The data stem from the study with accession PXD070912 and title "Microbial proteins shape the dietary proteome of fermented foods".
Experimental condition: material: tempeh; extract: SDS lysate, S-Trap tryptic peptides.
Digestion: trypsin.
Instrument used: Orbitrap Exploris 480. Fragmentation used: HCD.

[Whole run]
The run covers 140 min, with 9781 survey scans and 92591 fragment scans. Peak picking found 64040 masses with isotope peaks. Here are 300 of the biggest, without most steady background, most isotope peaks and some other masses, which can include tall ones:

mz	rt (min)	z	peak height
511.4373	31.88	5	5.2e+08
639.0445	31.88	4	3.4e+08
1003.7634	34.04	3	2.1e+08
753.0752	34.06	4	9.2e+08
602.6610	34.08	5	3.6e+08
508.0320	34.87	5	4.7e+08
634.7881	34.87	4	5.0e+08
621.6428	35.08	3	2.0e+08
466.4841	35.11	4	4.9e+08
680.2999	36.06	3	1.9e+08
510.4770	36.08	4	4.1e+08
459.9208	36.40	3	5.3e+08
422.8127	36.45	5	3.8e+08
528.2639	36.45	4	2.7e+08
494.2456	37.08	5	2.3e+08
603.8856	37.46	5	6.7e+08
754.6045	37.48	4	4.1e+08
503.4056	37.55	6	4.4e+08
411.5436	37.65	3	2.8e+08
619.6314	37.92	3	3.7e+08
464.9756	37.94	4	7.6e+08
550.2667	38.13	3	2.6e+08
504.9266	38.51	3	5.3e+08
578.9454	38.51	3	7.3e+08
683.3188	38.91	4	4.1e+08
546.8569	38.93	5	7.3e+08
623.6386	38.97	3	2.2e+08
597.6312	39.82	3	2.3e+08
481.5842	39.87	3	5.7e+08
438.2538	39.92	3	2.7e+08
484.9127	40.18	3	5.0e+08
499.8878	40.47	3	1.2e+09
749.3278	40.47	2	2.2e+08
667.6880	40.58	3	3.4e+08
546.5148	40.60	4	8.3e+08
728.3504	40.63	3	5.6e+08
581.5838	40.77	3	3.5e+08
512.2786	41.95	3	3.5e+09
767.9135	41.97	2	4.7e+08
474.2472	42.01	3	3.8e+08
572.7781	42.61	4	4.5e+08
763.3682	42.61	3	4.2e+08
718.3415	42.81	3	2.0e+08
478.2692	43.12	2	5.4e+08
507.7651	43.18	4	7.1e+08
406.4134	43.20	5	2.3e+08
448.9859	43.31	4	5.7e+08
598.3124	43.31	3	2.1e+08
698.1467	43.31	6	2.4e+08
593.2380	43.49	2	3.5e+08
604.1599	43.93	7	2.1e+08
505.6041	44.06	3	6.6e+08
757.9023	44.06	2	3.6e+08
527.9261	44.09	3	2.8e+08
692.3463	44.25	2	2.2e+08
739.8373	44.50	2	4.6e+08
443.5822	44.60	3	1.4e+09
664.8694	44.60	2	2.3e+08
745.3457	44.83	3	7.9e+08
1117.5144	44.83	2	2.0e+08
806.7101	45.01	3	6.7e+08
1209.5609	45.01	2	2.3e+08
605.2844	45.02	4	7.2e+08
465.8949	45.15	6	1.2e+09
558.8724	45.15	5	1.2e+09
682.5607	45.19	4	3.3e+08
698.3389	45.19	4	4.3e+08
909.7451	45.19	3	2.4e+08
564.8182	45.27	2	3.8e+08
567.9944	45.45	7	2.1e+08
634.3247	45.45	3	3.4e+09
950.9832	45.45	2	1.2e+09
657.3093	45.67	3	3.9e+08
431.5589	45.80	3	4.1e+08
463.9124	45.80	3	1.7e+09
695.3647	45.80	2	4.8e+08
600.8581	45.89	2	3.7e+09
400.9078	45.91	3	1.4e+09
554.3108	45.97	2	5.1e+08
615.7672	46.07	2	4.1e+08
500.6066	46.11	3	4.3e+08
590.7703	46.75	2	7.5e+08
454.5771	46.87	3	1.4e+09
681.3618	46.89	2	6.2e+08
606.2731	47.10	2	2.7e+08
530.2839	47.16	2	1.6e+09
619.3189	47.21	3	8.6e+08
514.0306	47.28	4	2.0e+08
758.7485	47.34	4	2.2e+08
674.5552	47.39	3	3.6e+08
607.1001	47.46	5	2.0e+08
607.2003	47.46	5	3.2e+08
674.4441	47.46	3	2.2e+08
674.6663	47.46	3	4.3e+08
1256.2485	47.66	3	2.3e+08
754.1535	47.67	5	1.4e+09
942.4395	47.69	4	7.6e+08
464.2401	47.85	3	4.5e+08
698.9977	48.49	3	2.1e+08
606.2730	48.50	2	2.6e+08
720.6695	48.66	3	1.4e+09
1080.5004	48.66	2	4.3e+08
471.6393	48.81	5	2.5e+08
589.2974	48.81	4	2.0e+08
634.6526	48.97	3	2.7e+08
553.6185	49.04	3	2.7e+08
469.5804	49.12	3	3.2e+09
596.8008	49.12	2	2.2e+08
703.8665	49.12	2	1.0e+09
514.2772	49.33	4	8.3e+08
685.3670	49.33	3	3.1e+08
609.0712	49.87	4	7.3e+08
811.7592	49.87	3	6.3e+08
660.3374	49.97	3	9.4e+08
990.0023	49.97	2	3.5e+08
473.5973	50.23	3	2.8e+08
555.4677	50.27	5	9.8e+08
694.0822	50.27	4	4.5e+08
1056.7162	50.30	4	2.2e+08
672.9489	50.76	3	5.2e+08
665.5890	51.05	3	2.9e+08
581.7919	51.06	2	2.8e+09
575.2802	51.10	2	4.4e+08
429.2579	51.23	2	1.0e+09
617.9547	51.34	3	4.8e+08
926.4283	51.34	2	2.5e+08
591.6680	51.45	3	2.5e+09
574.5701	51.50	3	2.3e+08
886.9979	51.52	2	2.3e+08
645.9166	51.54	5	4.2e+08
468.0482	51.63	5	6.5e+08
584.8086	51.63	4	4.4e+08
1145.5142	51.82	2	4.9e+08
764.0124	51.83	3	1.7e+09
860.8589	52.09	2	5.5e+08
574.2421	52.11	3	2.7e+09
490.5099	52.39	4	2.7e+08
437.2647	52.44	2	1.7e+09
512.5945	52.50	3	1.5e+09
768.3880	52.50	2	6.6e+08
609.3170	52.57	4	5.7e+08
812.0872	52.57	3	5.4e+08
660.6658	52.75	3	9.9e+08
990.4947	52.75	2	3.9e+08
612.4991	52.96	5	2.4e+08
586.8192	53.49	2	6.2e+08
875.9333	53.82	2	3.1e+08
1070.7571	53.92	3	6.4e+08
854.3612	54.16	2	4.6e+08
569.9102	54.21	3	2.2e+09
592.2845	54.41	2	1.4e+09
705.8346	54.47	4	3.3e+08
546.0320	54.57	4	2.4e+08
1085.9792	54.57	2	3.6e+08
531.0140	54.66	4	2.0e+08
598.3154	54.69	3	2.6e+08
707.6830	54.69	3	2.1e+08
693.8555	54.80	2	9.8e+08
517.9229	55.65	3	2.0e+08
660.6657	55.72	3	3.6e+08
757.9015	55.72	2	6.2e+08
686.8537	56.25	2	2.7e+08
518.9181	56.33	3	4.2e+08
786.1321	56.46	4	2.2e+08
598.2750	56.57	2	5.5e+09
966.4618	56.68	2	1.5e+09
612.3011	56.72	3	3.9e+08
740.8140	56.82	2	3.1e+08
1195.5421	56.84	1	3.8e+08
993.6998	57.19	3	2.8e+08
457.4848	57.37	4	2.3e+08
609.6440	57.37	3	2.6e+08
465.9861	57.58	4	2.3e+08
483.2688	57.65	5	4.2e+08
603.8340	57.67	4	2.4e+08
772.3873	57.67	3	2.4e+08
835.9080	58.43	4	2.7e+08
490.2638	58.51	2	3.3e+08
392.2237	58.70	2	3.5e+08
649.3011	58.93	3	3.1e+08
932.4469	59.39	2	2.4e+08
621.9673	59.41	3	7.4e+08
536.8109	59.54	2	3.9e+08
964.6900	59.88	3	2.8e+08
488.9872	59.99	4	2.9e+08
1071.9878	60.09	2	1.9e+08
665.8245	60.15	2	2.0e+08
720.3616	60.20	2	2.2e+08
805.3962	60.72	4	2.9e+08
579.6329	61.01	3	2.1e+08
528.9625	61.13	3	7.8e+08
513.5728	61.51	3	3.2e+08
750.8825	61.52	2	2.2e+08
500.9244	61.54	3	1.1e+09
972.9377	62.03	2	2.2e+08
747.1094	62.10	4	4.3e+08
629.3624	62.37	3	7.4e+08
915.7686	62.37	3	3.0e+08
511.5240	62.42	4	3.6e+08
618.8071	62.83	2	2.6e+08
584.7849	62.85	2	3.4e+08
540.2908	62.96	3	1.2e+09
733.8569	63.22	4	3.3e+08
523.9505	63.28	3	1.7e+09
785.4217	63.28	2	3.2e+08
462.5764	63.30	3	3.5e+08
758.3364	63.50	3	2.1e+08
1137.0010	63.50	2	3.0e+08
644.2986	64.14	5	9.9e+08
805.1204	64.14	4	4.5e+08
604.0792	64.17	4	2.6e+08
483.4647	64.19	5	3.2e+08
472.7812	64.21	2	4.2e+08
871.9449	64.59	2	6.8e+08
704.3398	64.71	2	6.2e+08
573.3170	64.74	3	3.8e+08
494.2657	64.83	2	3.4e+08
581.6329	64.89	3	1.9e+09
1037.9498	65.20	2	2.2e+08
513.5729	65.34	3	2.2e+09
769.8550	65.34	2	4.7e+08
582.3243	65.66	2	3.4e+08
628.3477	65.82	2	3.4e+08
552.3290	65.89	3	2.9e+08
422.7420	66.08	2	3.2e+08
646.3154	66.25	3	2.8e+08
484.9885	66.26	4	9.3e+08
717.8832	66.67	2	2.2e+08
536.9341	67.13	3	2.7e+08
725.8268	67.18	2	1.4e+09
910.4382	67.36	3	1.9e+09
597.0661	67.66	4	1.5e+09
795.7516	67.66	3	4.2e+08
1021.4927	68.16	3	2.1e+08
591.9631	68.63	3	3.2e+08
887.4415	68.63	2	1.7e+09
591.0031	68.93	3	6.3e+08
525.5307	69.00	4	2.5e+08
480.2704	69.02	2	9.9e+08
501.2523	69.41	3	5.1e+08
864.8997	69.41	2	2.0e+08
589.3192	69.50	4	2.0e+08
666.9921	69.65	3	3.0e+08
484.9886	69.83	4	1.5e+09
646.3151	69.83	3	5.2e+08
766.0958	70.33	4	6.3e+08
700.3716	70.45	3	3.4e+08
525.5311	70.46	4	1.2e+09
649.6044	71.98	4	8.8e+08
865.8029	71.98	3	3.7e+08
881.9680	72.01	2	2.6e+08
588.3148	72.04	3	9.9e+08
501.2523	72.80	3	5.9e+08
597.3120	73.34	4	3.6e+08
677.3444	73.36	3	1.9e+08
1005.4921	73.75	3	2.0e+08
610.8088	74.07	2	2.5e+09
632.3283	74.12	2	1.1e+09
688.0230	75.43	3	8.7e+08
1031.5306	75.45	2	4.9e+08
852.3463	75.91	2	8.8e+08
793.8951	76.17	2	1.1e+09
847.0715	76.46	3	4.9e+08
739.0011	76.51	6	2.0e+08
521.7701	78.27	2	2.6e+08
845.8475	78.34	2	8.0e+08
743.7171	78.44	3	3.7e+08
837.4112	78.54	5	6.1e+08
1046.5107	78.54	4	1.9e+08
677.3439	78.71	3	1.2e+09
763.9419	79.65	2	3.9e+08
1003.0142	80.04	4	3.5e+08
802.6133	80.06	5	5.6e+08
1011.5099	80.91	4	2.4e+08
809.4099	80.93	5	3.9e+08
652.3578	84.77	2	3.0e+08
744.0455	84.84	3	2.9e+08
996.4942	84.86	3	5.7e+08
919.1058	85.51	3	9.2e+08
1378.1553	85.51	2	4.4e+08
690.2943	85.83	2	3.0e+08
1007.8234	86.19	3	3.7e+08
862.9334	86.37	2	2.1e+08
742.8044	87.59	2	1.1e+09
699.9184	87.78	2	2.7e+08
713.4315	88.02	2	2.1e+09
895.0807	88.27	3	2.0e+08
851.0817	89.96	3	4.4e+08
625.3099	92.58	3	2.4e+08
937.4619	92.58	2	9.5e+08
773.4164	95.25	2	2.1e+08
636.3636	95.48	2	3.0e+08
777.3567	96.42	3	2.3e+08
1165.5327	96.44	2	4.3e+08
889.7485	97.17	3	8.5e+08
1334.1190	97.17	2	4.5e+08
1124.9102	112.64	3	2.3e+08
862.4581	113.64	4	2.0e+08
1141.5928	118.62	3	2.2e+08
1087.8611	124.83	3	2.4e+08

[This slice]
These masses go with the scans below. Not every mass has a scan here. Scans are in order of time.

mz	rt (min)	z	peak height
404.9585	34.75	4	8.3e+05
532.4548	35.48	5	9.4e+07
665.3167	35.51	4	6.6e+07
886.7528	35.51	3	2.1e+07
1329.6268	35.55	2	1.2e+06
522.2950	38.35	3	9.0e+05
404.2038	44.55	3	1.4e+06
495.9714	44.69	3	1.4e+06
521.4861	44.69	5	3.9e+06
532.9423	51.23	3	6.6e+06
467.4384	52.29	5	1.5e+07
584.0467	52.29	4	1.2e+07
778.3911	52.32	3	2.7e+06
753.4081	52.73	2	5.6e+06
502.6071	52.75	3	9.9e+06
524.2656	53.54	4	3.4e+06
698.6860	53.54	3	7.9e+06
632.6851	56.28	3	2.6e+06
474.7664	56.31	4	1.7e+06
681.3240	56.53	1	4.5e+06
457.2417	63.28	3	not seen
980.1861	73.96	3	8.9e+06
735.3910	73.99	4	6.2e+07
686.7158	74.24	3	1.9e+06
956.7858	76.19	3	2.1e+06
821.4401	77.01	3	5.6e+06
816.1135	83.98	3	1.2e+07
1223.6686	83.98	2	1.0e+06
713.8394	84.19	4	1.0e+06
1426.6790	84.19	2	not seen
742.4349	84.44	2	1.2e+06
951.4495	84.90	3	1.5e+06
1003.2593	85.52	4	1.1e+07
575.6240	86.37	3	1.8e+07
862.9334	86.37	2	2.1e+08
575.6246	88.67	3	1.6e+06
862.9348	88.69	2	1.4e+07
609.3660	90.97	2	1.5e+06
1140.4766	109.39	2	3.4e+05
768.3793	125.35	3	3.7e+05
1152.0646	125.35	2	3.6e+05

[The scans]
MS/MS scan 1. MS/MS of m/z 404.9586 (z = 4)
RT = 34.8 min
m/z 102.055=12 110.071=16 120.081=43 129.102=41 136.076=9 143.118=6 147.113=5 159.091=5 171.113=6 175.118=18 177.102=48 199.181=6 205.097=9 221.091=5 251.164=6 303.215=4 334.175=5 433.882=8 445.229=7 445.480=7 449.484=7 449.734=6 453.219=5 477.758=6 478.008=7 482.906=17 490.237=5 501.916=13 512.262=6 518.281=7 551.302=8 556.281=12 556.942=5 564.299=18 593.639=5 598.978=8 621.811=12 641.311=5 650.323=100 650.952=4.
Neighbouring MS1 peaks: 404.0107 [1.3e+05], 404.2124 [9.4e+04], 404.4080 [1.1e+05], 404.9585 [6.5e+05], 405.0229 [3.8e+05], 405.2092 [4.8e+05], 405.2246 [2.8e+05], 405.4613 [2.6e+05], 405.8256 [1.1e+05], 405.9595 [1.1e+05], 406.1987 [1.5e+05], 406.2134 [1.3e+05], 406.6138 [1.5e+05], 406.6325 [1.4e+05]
Candidate: LGFGDTARTHEEKR
Match confidence: very high
Ions assigned:
650.323	y11++
177.102	int GF-CO
120.081	Imm-F
175.118	y1
564.299	y9++
482.906	y12+++
110.071	Imm-H
501.916	y13+++
102.055	Imm-E
621.811	y10++
205.097	int GF
433.882	y11+++
143.118	a2
171.113	b2
641.311	y11-H2O++
490.237	b5
303.215	y2

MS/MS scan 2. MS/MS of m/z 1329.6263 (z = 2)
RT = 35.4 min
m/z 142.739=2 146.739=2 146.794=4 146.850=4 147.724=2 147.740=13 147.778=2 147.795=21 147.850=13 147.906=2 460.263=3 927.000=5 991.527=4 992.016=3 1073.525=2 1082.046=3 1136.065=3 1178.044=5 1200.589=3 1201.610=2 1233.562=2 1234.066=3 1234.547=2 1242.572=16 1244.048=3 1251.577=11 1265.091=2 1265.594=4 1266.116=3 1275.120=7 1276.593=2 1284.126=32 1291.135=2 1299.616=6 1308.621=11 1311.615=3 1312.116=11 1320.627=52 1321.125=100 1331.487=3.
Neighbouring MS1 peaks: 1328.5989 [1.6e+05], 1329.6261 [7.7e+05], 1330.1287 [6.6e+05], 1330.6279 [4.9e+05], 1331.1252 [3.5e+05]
Candidate: EEEC(+57.02)EEGQIPRPRPQHPERER
Match confidence: high
Ions assigned:
1321.125	p-NH3++
1320.627	p-H2O++
1242.572	b20++
1178.044	b19++
927.000	y15++
1265.594	y20++ isotope
991.527	y16++
1234.066	b20-NH3++
460.263	y3
1136.065	y18++
1200.589	y19++
1265.091	y20++
1233.562	b20-H2O++

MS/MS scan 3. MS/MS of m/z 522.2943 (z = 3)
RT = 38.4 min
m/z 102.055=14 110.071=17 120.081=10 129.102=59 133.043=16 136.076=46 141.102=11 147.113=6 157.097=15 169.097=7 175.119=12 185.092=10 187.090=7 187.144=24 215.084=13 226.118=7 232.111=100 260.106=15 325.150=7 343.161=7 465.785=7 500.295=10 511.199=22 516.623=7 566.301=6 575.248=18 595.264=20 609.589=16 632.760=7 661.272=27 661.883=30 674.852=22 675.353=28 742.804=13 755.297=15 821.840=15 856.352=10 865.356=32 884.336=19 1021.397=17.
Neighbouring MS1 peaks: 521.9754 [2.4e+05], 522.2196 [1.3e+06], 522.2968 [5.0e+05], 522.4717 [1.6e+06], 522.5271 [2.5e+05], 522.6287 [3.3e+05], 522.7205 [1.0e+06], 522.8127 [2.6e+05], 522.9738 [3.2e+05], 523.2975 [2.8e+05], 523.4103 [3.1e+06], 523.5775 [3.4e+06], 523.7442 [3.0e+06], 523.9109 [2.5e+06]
Candidate: KNPPEPGKEILQSK
Match confidence: low
Ions assigned:
129.102	y1-H2O
102.055	Imm-E
500.295	y9++
226.118	b2-NH3
516.623	p-NH3+++
147.113	y1
566.301	b5

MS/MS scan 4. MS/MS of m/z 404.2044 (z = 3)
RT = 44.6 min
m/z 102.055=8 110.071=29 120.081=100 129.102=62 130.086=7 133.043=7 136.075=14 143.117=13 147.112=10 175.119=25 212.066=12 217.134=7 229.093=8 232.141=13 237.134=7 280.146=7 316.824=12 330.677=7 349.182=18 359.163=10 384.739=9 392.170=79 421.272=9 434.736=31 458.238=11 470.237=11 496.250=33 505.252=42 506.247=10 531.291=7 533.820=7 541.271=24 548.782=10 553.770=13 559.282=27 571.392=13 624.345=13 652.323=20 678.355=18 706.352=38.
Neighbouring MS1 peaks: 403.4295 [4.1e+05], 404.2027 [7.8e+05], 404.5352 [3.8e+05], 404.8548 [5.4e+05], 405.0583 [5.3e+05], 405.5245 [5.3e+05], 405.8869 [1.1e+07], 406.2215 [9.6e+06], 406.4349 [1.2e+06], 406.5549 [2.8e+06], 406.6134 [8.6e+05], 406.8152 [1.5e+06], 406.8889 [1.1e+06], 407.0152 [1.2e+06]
Candidate: SRDVTFIC(+57.02)GR
Match confidence: very high
Ions assigned:
120.081	Imm-F
392.170	y3
505.252	y4
706.352	b6
559.282	b5
175.119	y1
541.271	b5-H2O
652.323	y5
678.355	a6
553.770	y9-NH3++
232.141	y2
458.238	b4
359.163	b3
280.146	b5++
133.043	Imm-C(cam)
531.291	a5

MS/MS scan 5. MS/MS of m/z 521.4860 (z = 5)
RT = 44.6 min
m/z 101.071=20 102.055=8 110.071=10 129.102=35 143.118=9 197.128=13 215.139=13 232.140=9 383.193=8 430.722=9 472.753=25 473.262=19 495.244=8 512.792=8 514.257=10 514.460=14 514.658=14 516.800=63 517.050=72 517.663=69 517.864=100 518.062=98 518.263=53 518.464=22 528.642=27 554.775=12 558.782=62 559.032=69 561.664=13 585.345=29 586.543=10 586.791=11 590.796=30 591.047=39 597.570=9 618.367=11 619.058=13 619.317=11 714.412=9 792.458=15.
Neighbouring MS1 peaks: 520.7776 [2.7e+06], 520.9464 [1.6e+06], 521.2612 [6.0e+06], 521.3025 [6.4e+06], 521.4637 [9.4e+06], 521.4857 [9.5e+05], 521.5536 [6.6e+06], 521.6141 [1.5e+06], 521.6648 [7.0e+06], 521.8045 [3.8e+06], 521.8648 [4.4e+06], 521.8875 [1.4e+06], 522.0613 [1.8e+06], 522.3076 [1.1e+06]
Candidate: unidentified

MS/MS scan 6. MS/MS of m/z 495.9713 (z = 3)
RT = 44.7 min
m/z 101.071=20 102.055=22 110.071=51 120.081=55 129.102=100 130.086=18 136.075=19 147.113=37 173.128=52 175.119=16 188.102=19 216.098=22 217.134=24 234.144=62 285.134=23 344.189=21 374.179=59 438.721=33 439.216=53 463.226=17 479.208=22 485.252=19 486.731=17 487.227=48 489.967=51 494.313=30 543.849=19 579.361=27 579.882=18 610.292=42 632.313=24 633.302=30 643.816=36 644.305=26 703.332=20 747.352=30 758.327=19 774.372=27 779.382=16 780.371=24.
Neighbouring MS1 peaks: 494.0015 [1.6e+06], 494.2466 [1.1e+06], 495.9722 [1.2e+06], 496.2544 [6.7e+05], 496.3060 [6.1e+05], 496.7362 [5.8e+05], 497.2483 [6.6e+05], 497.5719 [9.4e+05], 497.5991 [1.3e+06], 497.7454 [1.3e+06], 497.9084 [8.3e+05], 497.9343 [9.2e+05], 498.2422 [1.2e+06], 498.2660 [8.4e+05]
Candidate: QTVAVGVIKSVEKK
Match confidence: high
Ions assigned:
129.102	y1-H2O
489.967	p-H2O+++
147.113	y1
494.313	y9++
579.361	y11++
102.055	Imm-E
101.071	a1
543.849	y10++
130.086	y1-NH3

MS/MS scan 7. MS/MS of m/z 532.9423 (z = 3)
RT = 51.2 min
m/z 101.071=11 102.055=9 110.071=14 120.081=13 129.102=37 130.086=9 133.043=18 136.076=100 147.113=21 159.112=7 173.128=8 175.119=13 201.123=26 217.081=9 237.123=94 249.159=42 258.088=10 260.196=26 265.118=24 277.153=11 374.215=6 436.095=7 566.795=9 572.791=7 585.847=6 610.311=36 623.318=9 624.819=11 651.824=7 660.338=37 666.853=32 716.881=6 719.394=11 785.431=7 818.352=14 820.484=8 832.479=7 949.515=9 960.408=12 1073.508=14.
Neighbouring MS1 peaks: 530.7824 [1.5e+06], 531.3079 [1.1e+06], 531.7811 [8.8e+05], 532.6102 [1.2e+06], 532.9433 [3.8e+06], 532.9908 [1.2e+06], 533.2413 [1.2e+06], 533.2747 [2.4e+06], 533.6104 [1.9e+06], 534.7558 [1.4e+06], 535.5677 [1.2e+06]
Candidate: TYISGDQLTKDDIK
Match confidence: very high
Ions assigned:
136.076	Imm-Y
237.123	a2
249.159	int YI-CO
129.102	y1-H2O
610.311	y11++
666.853	y12++
260.196	y2
201.123	int IS
265.118	b2
147.113	y1
101.071	Imm-Q
277.153	int YI
719.394	y6
566.795	y10++
130.086	y1-NH3
173.128	int IS-CO
832.479	y7

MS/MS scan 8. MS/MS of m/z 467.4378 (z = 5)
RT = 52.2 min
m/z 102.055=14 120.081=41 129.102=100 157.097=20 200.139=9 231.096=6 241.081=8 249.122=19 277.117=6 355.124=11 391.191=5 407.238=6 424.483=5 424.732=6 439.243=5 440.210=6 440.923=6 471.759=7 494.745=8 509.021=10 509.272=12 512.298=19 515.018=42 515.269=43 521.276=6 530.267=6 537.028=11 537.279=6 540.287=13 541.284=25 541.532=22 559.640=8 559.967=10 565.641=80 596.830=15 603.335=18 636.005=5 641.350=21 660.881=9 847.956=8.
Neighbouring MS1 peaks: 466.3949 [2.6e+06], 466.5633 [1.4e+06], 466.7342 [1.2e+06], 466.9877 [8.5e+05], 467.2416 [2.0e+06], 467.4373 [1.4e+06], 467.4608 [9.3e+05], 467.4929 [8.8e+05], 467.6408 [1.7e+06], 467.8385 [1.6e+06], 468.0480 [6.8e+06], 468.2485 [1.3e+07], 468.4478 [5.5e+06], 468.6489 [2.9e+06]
Candidate: FEPPRYEAGVKAPSIYHSER
Match confidence: high
Ions assigned:
515.269	y14+++
120.081	Imm-F
249.122	a2
102.055	Imm-E
494.745	y8++
277.117	b2
530.267	y9++
391.191	y3

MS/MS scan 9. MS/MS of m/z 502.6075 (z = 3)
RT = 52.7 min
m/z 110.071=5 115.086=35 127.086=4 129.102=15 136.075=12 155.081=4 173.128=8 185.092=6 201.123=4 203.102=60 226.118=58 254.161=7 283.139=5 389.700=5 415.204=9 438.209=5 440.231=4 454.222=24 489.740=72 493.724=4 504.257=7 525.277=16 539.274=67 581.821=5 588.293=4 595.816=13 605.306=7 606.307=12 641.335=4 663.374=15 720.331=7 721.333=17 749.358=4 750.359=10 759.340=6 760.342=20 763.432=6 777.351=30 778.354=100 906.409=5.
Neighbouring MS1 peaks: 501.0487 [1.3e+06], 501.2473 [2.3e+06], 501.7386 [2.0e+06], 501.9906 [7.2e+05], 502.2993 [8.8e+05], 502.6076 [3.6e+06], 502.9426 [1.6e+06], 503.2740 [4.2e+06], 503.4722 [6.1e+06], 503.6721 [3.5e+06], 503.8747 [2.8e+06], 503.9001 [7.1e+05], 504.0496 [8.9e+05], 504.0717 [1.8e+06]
Candidate: RAVDAQHEAVILPS
Match confidence: very high
Ions assigned:
489.740	b9++
539.274	b10++
203.102	y2
454.222	b8++
595.816	b11++
185.092	y2-H2O
389.700	b7++
110.071	Imm-H
641.335	b6

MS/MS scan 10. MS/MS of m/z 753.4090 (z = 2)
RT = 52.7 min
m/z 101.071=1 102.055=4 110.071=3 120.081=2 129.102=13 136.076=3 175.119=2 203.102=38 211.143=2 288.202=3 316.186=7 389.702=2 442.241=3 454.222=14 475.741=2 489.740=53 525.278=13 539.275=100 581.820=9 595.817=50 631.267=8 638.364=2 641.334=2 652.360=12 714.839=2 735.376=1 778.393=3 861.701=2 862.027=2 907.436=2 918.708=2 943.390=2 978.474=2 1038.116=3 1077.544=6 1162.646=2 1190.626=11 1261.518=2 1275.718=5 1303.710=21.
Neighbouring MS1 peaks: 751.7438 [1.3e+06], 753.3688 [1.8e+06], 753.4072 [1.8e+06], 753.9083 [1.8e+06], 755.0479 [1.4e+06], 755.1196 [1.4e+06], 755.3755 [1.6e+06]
Same neutral mass as scan 9, at another charge and at about the same time. The peaks in common include scan 9's b6, b7++, b8++, b9++, b10++, b11++ and y2.
Candidate: RAVDAQHEAVILPS
Match confidence: very high
Ions assigned:
539.275	b10++
489.740	b9++
595.817	b11++
203.102	y2
1303.710	b12
454.222	b8++
652.360	b12++
1190.626	b11
316.186	y3
1077.544	b10
1275.718	a12
102.055	Imm-E
442.241	b4
110.071	Imm-H
778.393	b7
907.436	b8
389.702	b7++
641.334	b6
978.474	b9
211.143	int LP
101.071	Imm-Q

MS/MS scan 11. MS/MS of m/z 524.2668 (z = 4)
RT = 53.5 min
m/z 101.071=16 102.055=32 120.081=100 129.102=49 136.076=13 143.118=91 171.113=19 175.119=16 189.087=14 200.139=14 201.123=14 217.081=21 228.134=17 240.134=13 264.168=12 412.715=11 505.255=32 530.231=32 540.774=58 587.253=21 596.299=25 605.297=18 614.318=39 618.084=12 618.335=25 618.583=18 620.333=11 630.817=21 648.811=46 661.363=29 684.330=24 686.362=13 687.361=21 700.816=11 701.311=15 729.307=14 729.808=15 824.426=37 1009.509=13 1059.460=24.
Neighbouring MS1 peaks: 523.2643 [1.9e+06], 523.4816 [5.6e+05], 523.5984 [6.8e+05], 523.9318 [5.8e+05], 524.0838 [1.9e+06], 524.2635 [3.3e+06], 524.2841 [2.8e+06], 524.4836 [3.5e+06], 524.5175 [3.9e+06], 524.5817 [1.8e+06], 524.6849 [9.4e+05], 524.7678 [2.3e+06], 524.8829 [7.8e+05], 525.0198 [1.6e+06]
Candidate: EKLQDIASEAGQYSAEKAR
Match confidence: very high
Ions assigned:
540.774	y10++
648.811	y12++
614.318	b5
824.426	y7
102.055	a1
505.255	y9++
661.363	y6
596.299	b5-H2O
684.330	y13++
605.297	y11++
175.119	y1
101.071	Imm-Q
1009.509	y9
136.076	Imm-Y
240.134	b2-H2O
412.715	y7++

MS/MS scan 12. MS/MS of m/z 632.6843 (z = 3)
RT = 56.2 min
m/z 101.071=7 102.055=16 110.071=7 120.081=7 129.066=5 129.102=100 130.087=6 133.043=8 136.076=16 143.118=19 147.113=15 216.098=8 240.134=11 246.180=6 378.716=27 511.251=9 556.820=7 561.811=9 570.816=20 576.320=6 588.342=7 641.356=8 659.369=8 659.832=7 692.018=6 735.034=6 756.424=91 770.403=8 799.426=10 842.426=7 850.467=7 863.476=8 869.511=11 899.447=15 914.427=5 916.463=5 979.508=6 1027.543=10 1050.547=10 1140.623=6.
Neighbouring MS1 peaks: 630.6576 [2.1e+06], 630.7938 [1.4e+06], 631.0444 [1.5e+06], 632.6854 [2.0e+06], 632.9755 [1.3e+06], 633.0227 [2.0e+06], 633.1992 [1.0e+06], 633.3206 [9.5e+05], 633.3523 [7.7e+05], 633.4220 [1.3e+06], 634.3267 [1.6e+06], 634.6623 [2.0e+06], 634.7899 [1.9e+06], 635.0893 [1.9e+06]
Candidate: GLKDNIEEKLPAGEGVVK
Match confidence: very high
Ions assigned:
129.102	y1-H2O
756.424	y8
378.716	y8++
570.816	b10++
143.118	a2
102.055	Imm-E
147.113	y1
899.447	b8
869.511	y9
799.426	y15++
1027.543	b9
561.811	b10-H2O++
511.251	b5-NH3
863.476	y16++
641.356	b6
770.403	b7
659.369	y7
101.071	int AG-CO
1140.623	b10
130.087	y1-NH3
246.180	y2
129.066	int AG

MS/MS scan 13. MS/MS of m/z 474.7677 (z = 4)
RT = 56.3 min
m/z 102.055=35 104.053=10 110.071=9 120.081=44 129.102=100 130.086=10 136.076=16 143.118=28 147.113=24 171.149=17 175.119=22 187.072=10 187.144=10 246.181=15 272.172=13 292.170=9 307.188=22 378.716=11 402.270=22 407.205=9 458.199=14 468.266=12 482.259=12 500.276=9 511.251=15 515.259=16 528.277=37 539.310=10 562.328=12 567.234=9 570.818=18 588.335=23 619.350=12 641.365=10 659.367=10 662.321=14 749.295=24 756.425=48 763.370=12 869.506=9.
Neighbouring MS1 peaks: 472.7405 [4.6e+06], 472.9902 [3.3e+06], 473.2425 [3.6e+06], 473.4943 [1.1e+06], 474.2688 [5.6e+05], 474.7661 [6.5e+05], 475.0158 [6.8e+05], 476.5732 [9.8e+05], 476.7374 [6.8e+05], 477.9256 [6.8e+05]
The same neutral mass as scan 12, in a different charge state and at about the same time. Recurring here: scan 12's b6, b10++, y1, y2, y7, y8, y8++ and y9.
Candidate: GLKDNIEEKLPAGEGVVK
Match confidence: very high
Ions assigned:
129.102	y1-H2O
756.425	y8
528.277	b5
102.055	Imm-E
143.118	a2
147.113	y1
588.335	y6
402.270	y4
570.818	b10++
511.251	b5-NH3
246.181	y2
378.716	y8++
641.365	b6
659.367	y7
130.086	y1-NH3
869.506	y9

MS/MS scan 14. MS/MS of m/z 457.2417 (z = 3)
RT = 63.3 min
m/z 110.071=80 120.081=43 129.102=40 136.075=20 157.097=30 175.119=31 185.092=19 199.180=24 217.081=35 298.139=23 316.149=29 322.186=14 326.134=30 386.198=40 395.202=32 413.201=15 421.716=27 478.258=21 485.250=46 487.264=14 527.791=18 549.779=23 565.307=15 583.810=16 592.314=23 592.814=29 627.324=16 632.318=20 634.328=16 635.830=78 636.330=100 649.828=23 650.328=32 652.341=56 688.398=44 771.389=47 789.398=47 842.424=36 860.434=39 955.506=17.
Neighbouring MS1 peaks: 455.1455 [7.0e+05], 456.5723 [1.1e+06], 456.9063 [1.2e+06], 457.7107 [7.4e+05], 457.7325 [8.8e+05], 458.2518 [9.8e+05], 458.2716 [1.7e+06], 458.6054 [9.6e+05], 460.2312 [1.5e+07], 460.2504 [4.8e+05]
Candidate: DVTVLNDFKYR
Match confidence: moderate
Ions assigned:
120.081	Imm-F
842.424	y6
175.119	y1
316.149	b3
421.716	y6++
298.139	b3-H2O
478.258	y7++
136.075	Imm-Y
527.791	y8++
955.506	y7
413.201	y6-NH3++

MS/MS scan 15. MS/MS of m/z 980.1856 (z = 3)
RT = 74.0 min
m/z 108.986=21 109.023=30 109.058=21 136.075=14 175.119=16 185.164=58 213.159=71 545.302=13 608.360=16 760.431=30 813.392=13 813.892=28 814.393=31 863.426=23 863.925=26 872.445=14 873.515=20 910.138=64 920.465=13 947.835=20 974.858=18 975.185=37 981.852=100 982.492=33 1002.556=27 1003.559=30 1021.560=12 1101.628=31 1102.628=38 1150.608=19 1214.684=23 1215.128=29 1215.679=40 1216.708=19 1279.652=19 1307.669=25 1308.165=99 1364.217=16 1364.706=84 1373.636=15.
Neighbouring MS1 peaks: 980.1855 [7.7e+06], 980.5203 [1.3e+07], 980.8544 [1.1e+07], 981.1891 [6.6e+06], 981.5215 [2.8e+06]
Candidate: VLLGEEEEQRQQEGVIVELSKEQIR
Match confidence: high
Ions assigned:
213.159	b2
185.164	a2
1102.628	y9 isotope
1101.628	y9
760.431	y6
1003.559	y8 isotope
1002.556	y8
873.515	y7
175.119	y1
813.392	b14++
545.302	y4

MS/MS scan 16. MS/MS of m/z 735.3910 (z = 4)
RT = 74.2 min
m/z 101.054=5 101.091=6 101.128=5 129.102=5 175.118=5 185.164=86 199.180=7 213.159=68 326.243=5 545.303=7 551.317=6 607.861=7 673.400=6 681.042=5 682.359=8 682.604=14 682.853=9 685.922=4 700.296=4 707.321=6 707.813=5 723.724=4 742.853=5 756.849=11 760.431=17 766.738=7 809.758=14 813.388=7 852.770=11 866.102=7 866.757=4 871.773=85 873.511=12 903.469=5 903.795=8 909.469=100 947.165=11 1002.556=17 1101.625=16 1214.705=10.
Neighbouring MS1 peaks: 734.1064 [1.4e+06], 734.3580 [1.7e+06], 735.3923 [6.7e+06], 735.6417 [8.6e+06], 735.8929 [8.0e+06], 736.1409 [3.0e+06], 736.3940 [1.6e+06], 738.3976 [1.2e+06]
Same neutral mass as scan 15, at another charge and at about the same time. Shared peaks include scan 15's b2, b14++, y1, y4, y6, y7, y8 and y9.
Candidate: VLLGEEEEQRQQEGVIVELSKEQIR
Match confidence: very high
Ions assigned:
909.469	y23+++
185.164	a2
871.773	y22+++
213.159	b2
1002.556	y8
760.431	y6
1101.625	y9
809.758	y20+++
873.511	y7
947.165	y24+++
852.770	y21+++
1214.705	y10
766.738	y19+++
813.388	b14++
545.303	y4
607.861	y10++
551.317	y9++
673.400	y5
175.118	y1
326.243	b3
723.724	y18+++

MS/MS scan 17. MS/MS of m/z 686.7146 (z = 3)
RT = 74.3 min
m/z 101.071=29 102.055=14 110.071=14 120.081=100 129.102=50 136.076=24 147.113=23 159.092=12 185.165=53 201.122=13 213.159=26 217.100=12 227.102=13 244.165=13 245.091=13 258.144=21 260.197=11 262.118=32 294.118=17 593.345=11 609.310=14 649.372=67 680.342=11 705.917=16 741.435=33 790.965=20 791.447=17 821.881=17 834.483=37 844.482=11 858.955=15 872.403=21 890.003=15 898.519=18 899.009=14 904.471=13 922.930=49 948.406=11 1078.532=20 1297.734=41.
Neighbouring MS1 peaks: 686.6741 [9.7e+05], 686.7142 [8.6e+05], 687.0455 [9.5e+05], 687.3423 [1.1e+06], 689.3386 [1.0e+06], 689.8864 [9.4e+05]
Candidate: FNQSVALPEVKEDQVLIK via the M+1 peak
Match confidence: very high
Ions assigned:
120.081	Imm-F
649.372	y11++
185.165	int VL-CO
129.102	y1-H2O
1297.734	y11
834.483	y15++
741.435	y13++
262.118	b2
101.071	Imm-Q
213.159	int VL
147.113	y1
258.144	int KE
790.965	y14++
898.519	y16++
705.917	y12++
890.003	y16-NH3++
102.055	Imm-E
227.102	int PE
245.091	b2-NH3
260.197	y2
844.482	y7

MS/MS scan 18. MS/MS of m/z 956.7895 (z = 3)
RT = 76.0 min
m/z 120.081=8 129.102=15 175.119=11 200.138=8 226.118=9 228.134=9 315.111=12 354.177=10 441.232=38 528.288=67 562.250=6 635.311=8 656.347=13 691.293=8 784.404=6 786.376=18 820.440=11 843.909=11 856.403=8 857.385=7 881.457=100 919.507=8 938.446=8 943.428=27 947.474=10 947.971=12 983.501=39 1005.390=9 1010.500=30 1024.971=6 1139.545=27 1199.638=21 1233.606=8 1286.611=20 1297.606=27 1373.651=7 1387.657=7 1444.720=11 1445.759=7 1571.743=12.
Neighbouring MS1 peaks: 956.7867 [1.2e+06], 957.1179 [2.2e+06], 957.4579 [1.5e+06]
Candidate: GKGIFGM(+15.99)IYPGC(+57.02)PSTFEEPQQPQQR
Match confidence: very high
Ions assigned:
881.457	y7
528.288	y4
983.501	b9
441.232	y7++
1010.500	y8
943.428	y16++
1139.545	y9
1297.606	b12
1286.611	y10
786.376	y13++
656.347	y5
1571.743	y13
315.111	int PGC(+57.02)
820.440	b8
175.119	y1
354.177	b7++
226.118	b3-NH3
1233.606	b12-CH4SO
856.403	b16-H2O++
919.507	b9-CH4SO
691.293	int PSTFEE
120.081	Imm-F
1387.657	y11
857.385	y14-H2O++
562.250	int PSTFE
784.404	y6

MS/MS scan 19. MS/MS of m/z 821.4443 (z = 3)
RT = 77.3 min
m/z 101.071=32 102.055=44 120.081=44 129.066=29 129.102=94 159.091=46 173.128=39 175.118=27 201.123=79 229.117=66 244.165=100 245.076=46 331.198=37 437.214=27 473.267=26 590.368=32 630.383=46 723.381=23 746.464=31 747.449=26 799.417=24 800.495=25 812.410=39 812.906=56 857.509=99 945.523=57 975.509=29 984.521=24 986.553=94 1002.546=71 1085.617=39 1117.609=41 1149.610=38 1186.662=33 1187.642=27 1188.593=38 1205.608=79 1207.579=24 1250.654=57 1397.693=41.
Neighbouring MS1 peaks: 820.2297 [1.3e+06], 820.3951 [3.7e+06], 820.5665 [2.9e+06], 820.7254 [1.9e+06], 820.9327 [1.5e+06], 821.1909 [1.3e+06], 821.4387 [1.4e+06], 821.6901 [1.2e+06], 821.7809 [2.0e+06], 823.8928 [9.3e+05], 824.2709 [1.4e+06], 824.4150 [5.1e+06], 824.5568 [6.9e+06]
Candidate: VETGVVKPGM(+15.99)VVTFGPTGLTTEVK
Match confidence: low
Ions assigned:
129.102	y1-H2O
201.123	a2
1002.546	y10
229.117	b2
1250.654	y12
945.523	y9
120.081	Imm-F
102.055	Imm-E
1117.609	y22++
1149.610	y11
473.267	y9++
984.521	y10-H2O
799.417	b16-NH3++

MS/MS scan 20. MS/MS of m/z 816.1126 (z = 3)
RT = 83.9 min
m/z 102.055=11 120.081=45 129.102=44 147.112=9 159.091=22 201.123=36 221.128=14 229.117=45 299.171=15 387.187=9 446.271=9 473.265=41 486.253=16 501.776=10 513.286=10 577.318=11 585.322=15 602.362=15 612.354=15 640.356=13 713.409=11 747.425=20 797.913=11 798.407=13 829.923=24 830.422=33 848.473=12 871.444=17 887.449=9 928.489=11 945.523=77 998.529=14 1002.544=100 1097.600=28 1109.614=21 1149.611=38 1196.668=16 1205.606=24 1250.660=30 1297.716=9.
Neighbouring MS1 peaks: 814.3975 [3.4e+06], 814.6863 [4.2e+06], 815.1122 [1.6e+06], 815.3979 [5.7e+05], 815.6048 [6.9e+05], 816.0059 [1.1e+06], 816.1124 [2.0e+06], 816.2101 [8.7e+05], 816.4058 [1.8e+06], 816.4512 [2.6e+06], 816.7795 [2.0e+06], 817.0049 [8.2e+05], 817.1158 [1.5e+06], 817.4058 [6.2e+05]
Candidate: VETGVVKPGMVVTFGPTGLTTEVK
Match confidence: very high
Ions assigned:
1002.544	y10
945.523	y9
120.081	Imm-F
229.117	b2
129.102	y1-H2O
473.265	y9++
1149.611	y11
201.123	a2
1250.660	y12
1097.600	b11
1109.614	y22++
747.425	y7
486.253	b5
1196.668	b12
585.322	b6
998.529	b10
640.356	b13-H2O++
848.473	y8
102.055	Imm-E
577.318	y5
928.489	y9-NH3
501.776	y10++
1297.716	b13
387.187	b4
147.112	y1

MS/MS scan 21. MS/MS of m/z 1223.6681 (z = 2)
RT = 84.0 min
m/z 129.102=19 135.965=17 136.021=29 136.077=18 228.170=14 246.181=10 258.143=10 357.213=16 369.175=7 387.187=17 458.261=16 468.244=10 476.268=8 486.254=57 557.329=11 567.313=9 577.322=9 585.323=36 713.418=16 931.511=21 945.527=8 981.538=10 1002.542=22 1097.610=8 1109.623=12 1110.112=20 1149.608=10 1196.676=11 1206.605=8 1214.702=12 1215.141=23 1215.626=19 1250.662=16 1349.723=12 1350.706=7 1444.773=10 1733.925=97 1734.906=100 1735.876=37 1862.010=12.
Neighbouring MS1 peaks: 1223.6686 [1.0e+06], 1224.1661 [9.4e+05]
The same neutral mass as scan 20, at another charge and at about the same time. The peaks in common include that scan's b11, b12, y5, y9, y10, y11, y12 and y22++.
Candidate: VETGVVKPGMVVTFGPTGLTTEVK
Match confidence: very high
Ions assigned:
1733.925	y17
486.254	b5
585.323	b6
1215.141	p-NH3++
1002.542	y10
931.511	y18++
129.102	y1-H2O
387.187	b4
458.261	y4-H2O
1250.662	y12
713.418	b7
357.213	y3-H2O
228.170	y2-H2O
1109.623	y22++
1862.010	y18
1349.723	y13
557.329	a6
1196.676	b12
246.181	y2
468.244	b5-H2O
1149.608	y11
1444.773	b14
258.143	int TGV
577.322	y5
567.313	b6-H2O
1097.610	b11
476.268	y4
945.527	y9
369.175	b4-H2O

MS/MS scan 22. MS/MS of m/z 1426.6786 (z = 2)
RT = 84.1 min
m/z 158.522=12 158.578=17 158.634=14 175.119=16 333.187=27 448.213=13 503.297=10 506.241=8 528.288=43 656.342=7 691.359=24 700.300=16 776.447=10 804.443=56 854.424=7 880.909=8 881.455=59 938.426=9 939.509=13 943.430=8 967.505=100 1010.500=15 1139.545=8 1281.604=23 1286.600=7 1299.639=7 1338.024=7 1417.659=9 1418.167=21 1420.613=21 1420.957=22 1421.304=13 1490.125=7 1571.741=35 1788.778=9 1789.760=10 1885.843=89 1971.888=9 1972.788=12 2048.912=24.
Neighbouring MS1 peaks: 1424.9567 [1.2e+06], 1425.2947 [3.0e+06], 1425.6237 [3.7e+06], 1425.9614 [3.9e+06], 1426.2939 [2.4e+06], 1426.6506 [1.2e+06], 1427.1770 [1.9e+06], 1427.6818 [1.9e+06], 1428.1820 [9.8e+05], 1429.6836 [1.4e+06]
Compared with scan 18, the neutral mass is about 16.00 Da lighter. The peaks in common include scan 18's y4, y5, y7, y8, y9, y10, y13 and y16++. Moved by the same mass: scan 18's b8 to 804.443, b9 to 967.505, b12 to 1281.604.
Candidate: GKGIFGMIYPGC(+57.02)PSTFEEPQQPQQR
Match confidence: very high
Ions assigned:
967.505	b9
1885.843	y16
881.455	y7
804.443	b8
528.288	y4
1571.741	y13
2048.912	y17
691.359	b7
1281.604	b12
1418.167	p-NH3++
175.119	y1
1010.500	y8
939.509	a9
503.297	b5
776.447	a8
1971.888	b18
1417.659	p-H2O++
1788.778	y15
1139.545	y9
943.430	y16++
656.342	y5
1286.600	y10

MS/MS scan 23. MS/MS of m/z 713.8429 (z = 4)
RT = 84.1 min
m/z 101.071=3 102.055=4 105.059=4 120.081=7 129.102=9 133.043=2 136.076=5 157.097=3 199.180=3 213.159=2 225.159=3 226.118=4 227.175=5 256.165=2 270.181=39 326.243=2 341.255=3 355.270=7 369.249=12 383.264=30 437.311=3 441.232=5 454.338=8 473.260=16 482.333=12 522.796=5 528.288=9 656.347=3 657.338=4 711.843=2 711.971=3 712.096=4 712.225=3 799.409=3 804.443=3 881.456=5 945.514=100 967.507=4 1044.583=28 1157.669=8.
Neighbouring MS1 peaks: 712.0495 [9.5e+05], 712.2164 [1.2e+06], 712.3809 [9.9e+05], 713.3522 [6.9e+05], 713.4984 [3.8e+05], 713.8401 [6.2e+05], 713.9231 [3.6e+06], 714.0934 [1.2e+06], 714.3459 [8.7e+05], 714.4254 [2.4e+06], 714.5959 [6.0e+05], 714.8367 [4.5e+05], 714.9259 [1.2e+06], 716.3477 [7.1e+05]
The same neutral mass as scan 22, at another charge and at about the same time. Shared peaks include scan 22's b8, b9, y4, y5 and y7.
Candidate: GKGIFGMIYPGC(+57.02)PSTFEEPQQPQQR
Match confidence: low
Ions assigned:
528.288	y4
120.081	Imm-F
881.456	y7
136.076	Imm-Y
441.232	y7++
967.507	b9
226.118	b3-NH3
102.055	Imm-E
804.443	b8
656.347	y5
101.071	Imm-Q
133.043	Imm-C(cam)

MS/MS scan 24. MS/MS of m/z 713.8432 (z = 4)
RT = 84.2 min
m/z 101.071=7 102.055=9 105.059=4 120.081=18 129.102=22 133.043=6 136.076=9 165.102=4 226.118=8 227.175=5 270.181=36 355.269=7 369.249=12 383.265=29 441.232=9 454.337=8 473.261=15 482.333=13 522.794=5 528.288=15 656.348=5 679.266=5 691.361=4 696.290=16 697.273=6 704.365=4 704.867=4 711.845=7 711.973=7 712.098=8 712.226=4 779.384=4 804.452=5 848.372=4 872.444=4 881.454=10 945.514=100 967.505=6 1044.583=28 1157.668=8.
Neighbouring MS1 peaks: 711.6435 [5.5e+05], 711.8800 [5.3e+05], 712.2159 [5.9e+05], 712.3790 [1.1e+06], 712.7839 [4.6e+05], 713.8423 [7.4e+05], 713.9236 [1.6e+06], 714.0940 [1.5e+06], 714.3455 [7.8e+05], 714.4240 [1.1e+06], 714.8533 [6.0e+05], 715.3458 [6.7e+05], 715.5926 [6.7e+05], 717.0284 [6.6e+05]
Same neutral mass as scan 22, at another charge and at about the same time. The peaks in common include that scan's b7, b9, y4, y5 and y7.
Candidate: GKGIFGMIYPGC(+57.02)PSTFEEPQQPQQR
Match confidence: high
Ions assigned:
120.081	Imm-F
528.288	y4
881.454	y7
441.232	y7++
102.055	Imm-E
136.076	Imm-Y
226.118	b3-NH3
101.071	Imm-Q
133.043	Imm-C(cam)
967.505	b9
656.348	y5
691.361	b7

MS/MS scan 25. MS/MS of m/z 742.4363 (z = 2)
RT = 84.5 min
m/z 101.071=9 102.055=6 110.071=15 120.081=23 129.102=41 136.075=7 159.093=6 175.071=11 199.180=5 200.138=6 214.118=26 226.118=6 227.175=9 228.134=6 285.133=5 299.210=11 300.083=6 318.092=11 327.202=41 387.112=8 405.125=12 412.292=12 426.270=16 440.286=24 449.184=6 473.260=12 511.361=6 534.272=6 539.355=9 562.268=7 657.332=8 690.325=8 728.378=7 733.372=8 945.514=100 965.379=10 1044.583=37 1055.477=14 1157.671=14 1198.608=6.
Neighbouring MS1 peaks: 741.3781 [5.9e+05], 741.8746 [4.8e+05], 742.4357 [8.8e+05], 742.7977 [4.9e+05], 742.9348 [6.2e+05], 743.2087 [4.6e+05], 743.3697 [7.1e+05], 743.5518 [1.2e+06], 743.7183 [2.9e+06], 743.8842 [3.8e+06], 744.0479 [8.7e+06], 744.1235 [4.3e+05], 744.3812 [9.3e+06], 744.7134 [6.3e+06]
Candidate: GGVLIVPQNFAVAAK
Match confidence: high
Ions assigned:
945.514	y9
327.202	b4
129.102	y1-H2O
1044.583	y10
214.118	b3
440.286	b5
120.081	Imm-F
1157.671	y11
412.292	a5
473.260	y9++
299.210	a4
539.355	b6
227.175	int LI
101.071	Imm-Q
657.332	int PQNFAV
511.361	a6
200.138	y2-H2O
226.118	int PQ
199.180	int LI-CO

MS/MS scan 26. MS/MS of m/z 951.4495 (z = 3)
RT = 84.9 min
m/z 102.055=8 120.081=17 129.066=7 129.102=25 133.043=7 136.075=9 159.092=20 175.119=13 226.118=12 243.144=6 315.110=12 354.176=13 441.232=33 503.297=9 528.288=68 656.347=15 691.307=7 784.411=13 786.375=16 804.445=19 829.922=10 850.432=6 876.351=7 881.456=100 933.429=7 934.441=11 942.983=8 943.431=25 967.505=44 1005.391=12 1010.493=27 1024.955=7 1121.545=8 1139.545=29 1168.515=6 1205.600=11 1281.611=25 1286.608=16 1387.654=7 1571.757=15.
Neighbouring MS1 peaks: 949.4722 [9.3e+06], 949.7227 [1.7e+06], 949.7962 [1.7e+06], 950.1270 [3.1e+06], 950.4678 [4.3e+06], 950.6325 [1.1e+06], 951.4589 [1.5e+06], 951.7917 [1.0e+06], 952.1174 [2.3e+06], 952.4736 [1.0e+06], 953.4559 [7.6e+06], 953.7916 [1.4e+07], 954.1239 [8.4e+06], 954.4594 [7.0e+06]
Same neutral mass as scan 22, at another charge. Shared peaks include scan 22's y4, y5, y7, y8, y9, y10, y13 and y16++.
Candidate: GKGIFGMIYPGC(+57.02)PSTFEEPQQPQQR
Match confidence: very high
Ions assigned:
881.456	y7
528.288	y4
967.505	b9
441.232	y7++
1139.545	y9
1010.493	y8
943.431	y16++
1281.611	b12
804.445	b8
120.081	Imm-F
786.375	y13++
1286.608	y10
656.347	y5
1571.757	y13
175.119	y1
354.176	int PQQ
784.411	y6
226.118	b3-NH3
315.110	int PGC(+57.02)
136.075	Imm-Y
503.297	b5
102.055	Imm-E
133.043	Imm-C(cam)
1387.654	y11
1024.955	y17++
243.144	b3

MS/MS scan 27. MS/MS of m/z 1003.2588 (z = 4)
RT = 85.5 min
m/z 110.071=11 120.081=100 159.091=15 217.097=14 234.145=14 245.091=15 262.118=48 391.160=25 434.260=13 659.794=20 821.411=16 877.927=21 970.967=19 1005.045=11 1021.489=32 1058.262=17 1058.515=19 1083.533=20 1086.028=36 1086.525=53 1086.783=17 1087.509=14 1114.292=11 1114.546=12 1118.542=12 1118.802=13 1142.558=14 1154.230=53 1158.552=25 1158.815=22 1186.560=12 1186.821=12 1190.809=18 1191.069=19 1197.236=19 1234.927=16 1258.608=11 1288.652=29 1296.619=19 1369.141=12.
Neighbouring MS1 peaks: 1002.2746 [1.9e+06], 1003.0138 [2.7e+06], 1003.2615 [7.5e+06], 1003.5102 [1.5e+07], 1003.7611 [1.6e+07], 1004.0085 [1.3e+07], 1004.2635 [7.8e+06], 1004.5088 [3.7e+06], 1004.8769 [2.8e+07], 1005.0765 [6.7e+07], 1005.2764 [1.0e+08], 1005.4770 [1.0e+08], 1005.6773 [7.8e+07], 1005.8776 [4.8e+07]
Candidate: none found

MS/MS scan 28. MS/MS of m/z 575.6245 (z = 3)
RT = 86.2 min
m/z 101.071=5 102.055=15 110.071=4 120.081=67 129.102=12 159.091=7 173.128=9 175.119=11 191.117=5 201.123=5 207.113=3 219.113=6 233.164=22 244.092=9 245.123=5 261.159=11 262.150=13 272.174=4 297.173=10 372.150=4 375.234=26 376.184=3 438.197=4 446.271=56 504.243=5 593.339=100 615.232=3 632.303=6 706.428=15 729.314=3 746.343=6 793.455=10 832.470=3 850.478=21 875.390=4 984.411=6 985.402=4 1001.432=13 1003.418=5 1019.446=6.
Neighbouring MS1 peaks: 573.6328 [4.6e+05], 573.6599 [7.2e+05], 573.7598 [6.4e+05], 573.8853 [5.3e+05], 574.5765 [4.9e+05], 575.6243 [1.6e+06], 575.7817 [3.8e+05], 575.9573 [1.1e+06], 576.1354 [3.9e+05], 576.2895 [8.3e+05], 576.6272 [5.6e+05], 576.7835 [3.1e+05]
Candidate: LFDQQNEGSIFAISR
Match confidence: very high
Ions assigned:
593.339	y5
120.081	Imm-F
446.271	y4
375.234	y3
233.164	a2
850.478	y8
102.055	Imm-E
706.428	y6
262.150	y2
1001.432	b9-H2O
261.159	b2
175.119	y1
297.173	y5++
793.455	y7
173.128	int SI-CO
244.092	int DQ
1019.446	b9
632.303	b5
746.343	b6
219.113	int FA
201.123	int SI
504.243	b4
245.123	y2-NH3
191.117	int FA-CO
101.071	Imm-Q
372.150	int DQQ
875.390	b7
729.314	b6-NH3
376.184	b3
832.470	y8-H2O

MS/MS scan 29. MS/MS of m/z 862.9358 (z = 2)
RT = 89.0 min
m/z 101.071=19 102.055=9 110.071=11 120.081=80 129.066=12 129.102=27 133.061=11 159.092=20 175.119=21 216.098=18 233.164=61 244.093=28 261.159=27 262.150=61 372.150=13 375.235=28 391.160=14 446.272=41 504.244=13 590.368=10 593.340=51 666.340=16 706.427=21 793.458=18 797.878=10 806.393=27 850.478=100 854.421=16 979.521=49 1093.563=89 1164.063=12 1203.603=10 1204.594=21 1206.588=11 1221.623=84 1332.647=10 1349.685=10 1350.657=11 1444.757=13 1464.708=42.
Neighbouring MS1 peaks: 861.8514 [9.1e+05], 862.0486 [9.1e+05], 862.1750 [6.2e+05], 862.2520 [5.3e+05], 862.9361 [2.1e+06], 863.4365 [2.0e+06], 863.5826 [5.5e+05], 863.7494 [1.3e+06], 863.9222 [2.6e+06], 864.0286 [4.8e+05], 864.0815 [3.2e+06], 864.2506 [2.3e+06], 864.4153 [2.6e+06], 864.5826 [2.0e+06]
The same neutral mass as scan 28, at another charge, but 3 min later. Recurring here: scan 28's y1, y2, y3, y4, y5, y6, y7 and y8.
Candidate: LFDQQNEGSIFAISR
Match confidence: very high
Ions assigned:
850.478	y8
1093.563	y10
1221.623	y11
120.081	Imm-F
262.150	y2
233.164	a2
593.340	y5
979.521	y9
1464.708	y13
446.272	y4
244.093	int DQ
375.235	y3
806.393	y14++
261.159	b2
706.427	y6
1204.594	y11-NH3
175.119	y1
101.071	Imm-Q
793.458	y7
216.098	int DQ-CO
666.340	y12-H2O++
854.421	p-NH3++
391.160	int FDQ
504.244	b4
372.150	int DQQ
1203.603	y11-H2O
797.878	y14-NH3++
1349.685	y12
102.055	Imm-E

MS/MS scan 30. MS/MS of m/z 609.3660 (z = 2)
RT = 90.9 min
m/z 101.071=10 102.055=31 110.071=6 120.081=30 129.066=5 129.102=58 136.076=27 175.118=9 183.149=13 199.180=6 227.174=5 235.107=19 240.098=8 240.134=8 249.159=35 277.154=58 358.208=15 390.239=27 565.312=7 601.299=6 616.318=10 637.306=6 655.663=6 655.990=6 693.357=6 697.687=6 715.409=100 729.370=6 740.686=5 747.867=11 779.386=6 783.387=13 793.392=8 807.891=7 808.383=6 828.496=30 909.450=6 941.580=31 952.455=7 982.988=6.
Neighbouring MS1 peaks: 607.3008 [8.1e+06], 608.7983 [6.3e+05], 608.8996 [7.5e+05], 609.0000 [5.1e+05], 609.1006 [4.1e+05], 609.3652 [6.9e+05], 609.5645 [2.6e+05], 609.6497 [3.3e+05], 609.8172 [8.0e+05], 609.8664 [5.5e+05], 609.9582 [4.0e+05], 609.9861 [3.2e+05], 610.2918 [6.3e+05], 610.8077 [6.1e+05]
Candidate: YLILPSLVSGR
Match confidence: moderate
Ions assigned:
715.409	y7
277.154	b2
249.159	a2
941.580	y9
828.496	y8
390.239	b3
136.076	Imm-Y
358.208	y7++
175.118	y1
199.180	int LI-CO
227.174	int LI

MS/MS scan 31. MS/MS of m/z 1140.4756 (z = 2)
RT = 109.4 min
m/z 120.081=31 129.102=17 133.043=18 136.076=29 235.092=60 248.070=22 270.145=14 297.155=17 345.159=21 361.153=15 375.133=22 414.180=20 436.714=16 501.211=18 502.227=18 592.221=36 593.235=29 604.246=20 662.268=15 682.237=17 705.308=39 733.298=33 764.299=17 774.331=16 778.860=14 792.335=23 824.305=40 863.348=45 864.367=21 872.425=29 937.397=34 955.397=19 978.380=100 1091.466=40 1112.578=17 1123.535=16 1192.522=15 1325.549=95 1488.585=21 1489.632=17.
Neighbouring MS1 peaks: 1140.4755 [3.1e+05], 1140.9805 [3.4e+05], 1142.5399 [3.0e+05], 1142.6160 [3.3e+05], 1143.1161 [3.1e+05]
Candidate: SC(+57.02)IC(+57.02)ALSYPAQC(+57.02)FC(+57.02)VDITD
Match confidence: high
Ions assigned:
1325.549	y11
235.092	y2
705.308	b6
592.221	b5
937.397	b8-H2O
120.081	Imm-F
136.076	Imm-Y
792.335	b7
375.133	int C(+57.02)VD
248.070	b2
345.159	int IC(+57.02)A
955.397	b8
133.043	Imm-C(cam)
297.155	int PAQ
774.331	b7-H2O
361.153	b3

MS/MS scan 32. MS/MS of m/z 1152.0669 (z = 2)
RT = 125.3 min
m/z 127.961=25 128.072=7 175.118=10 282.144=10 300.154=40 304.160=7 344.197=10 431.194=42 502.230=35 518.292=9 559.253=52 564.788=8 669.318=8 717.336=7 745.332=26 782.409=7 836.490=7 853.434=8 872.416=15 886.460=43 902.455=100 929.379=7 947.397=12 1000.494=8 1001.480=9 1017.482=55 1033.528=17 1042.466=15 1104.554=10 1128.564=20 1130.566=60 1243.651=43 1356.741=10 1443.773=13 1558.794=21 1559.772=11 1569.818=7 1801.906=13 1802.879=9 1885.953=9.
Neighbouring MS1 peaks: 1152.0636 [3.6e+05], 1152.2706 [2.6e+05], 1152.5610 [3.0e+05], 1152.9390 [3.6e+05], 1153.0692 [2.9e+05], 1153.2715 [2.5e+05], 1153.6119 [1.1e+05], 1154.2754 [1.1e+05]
Candidate: (+42.01)-GSLMAGWDSLILDPESATIER
Match confidence: very high
Ions assigned:
902.455	y8
1130.566	y10
1017.482	y9
559.253	b6
1243.651	y11
431.194	b4
300.154	b3
502.230	b5
745.332	b7
1558.794	y14
1042.466	b10-H2O
1801.906	y16
1443.773	y13
947.397	b9
1356.741	y12
282.144	b3-H2O
175.118	y1
518.292	y4
929.379	b9-H2O
717.336	a7
304.160	y2

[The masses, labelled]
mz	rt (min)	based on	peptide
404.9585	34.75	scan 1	LGFGDTARTHEEKR
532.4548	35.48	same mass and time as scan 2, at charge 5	EEEC(+57.02)EEGQIPRPRPQHPERER
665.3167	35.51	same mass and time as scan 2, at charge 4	EEEC(+57.02)EEGQIPRPRPQHPERER
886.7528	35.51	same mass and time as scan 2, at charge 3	EEEC(+57.02)EEGQIPRPRPQHPERER
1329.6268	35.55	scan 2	EEEC(+57.02)EEGQIPRPRPQHPERER
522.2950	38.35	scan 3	KNPPEPGKEILQSK (uncertain)
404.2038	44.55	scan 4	SRDVTFIC(+57.02)GR
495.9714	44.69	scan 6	QTVAVGVIKSVEKK
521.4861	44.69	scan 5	not assigned
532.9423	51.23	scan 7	TYISGDQLTKDDIK
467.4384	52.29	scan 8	FEPPRYEAGVKAPSIYHSER
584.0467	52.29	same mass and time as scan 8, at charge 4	FEPPRYEAGVKAPSIYHSER
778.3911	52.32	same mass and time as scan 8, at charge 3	FEPPRYEAGVKAPSIYHSER
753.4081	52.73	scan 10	RAVDAQHEAVILPS
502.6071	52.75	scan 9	RAVDAQHEAVILPS
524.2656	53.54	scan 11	EKLQDIASEAGQYSAEKAR
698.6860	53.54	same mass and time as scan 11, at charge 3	EKLQDIASEAGQYSAEKAR
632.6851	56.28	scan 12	GLKDNIEEKLPAGEGVVK
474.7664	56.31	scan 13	GLKDNIEEKLPAGEGVVK
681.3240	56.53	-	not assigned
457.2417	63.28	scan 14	DVTVLNDFKYR (uncertain)
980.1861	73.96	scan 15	VLLGEEEEQRQQEGVIVELSKEQIR
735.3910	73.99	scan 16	VLLGEEEEQRQQEGVIVELSKEQIR
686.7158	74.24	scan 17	FNQSVALPEVKEDQVLIK via the M+1 peak
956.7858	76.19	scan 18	GKGIFGM(+15.99)IYPGC(+57.02)PSTFEEPQQPQQR
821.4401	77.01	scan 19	VETGVVKPGM(+15.99)VVTFGPTGLTTEVK (uncertain)
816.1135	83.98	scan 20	VETGVVKPGMVVTFGPTGLTTEVK
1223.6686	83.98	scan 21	VETGVVKPGMVVTFGPTGLTTEVK
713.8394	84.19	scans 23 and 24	GKGIFGMIYPGC(+57.02)PSTFEEPQQPQQR
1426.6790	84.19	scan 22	GKGIFGMIYPGC(+57.02)PSTFEEPQQPQQR
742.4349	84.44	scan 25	GGVLIVPQNFAVAAK
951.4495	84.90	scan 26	GKGIFGMIYPGC(+57.02)PSTFEEPQQPQQR
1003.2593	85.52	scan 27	not assigned
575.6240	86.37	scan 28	LFDQQNEGSIFAISR
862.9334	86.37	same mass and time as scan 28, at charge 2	LFDQQNEGSIFAISR
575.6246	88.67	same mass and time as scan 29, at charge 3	LFDQQNEGSIFAISR
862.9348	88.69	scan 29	LFDQQNEGSIFAISR
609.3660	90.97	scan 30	YLILPSLVSGR (uncertain)
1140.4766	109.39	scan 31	SC(+57.02)IC(+57.02)ALSYPAQC(+57.02)FC(+57.02)VDITD
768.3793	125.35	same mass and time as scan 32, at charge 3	(+42.01)-GSLMAGWDSLILDPESATIER
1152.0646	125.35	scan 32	(+42.01)-GSLMAGWDSLILDPESATIER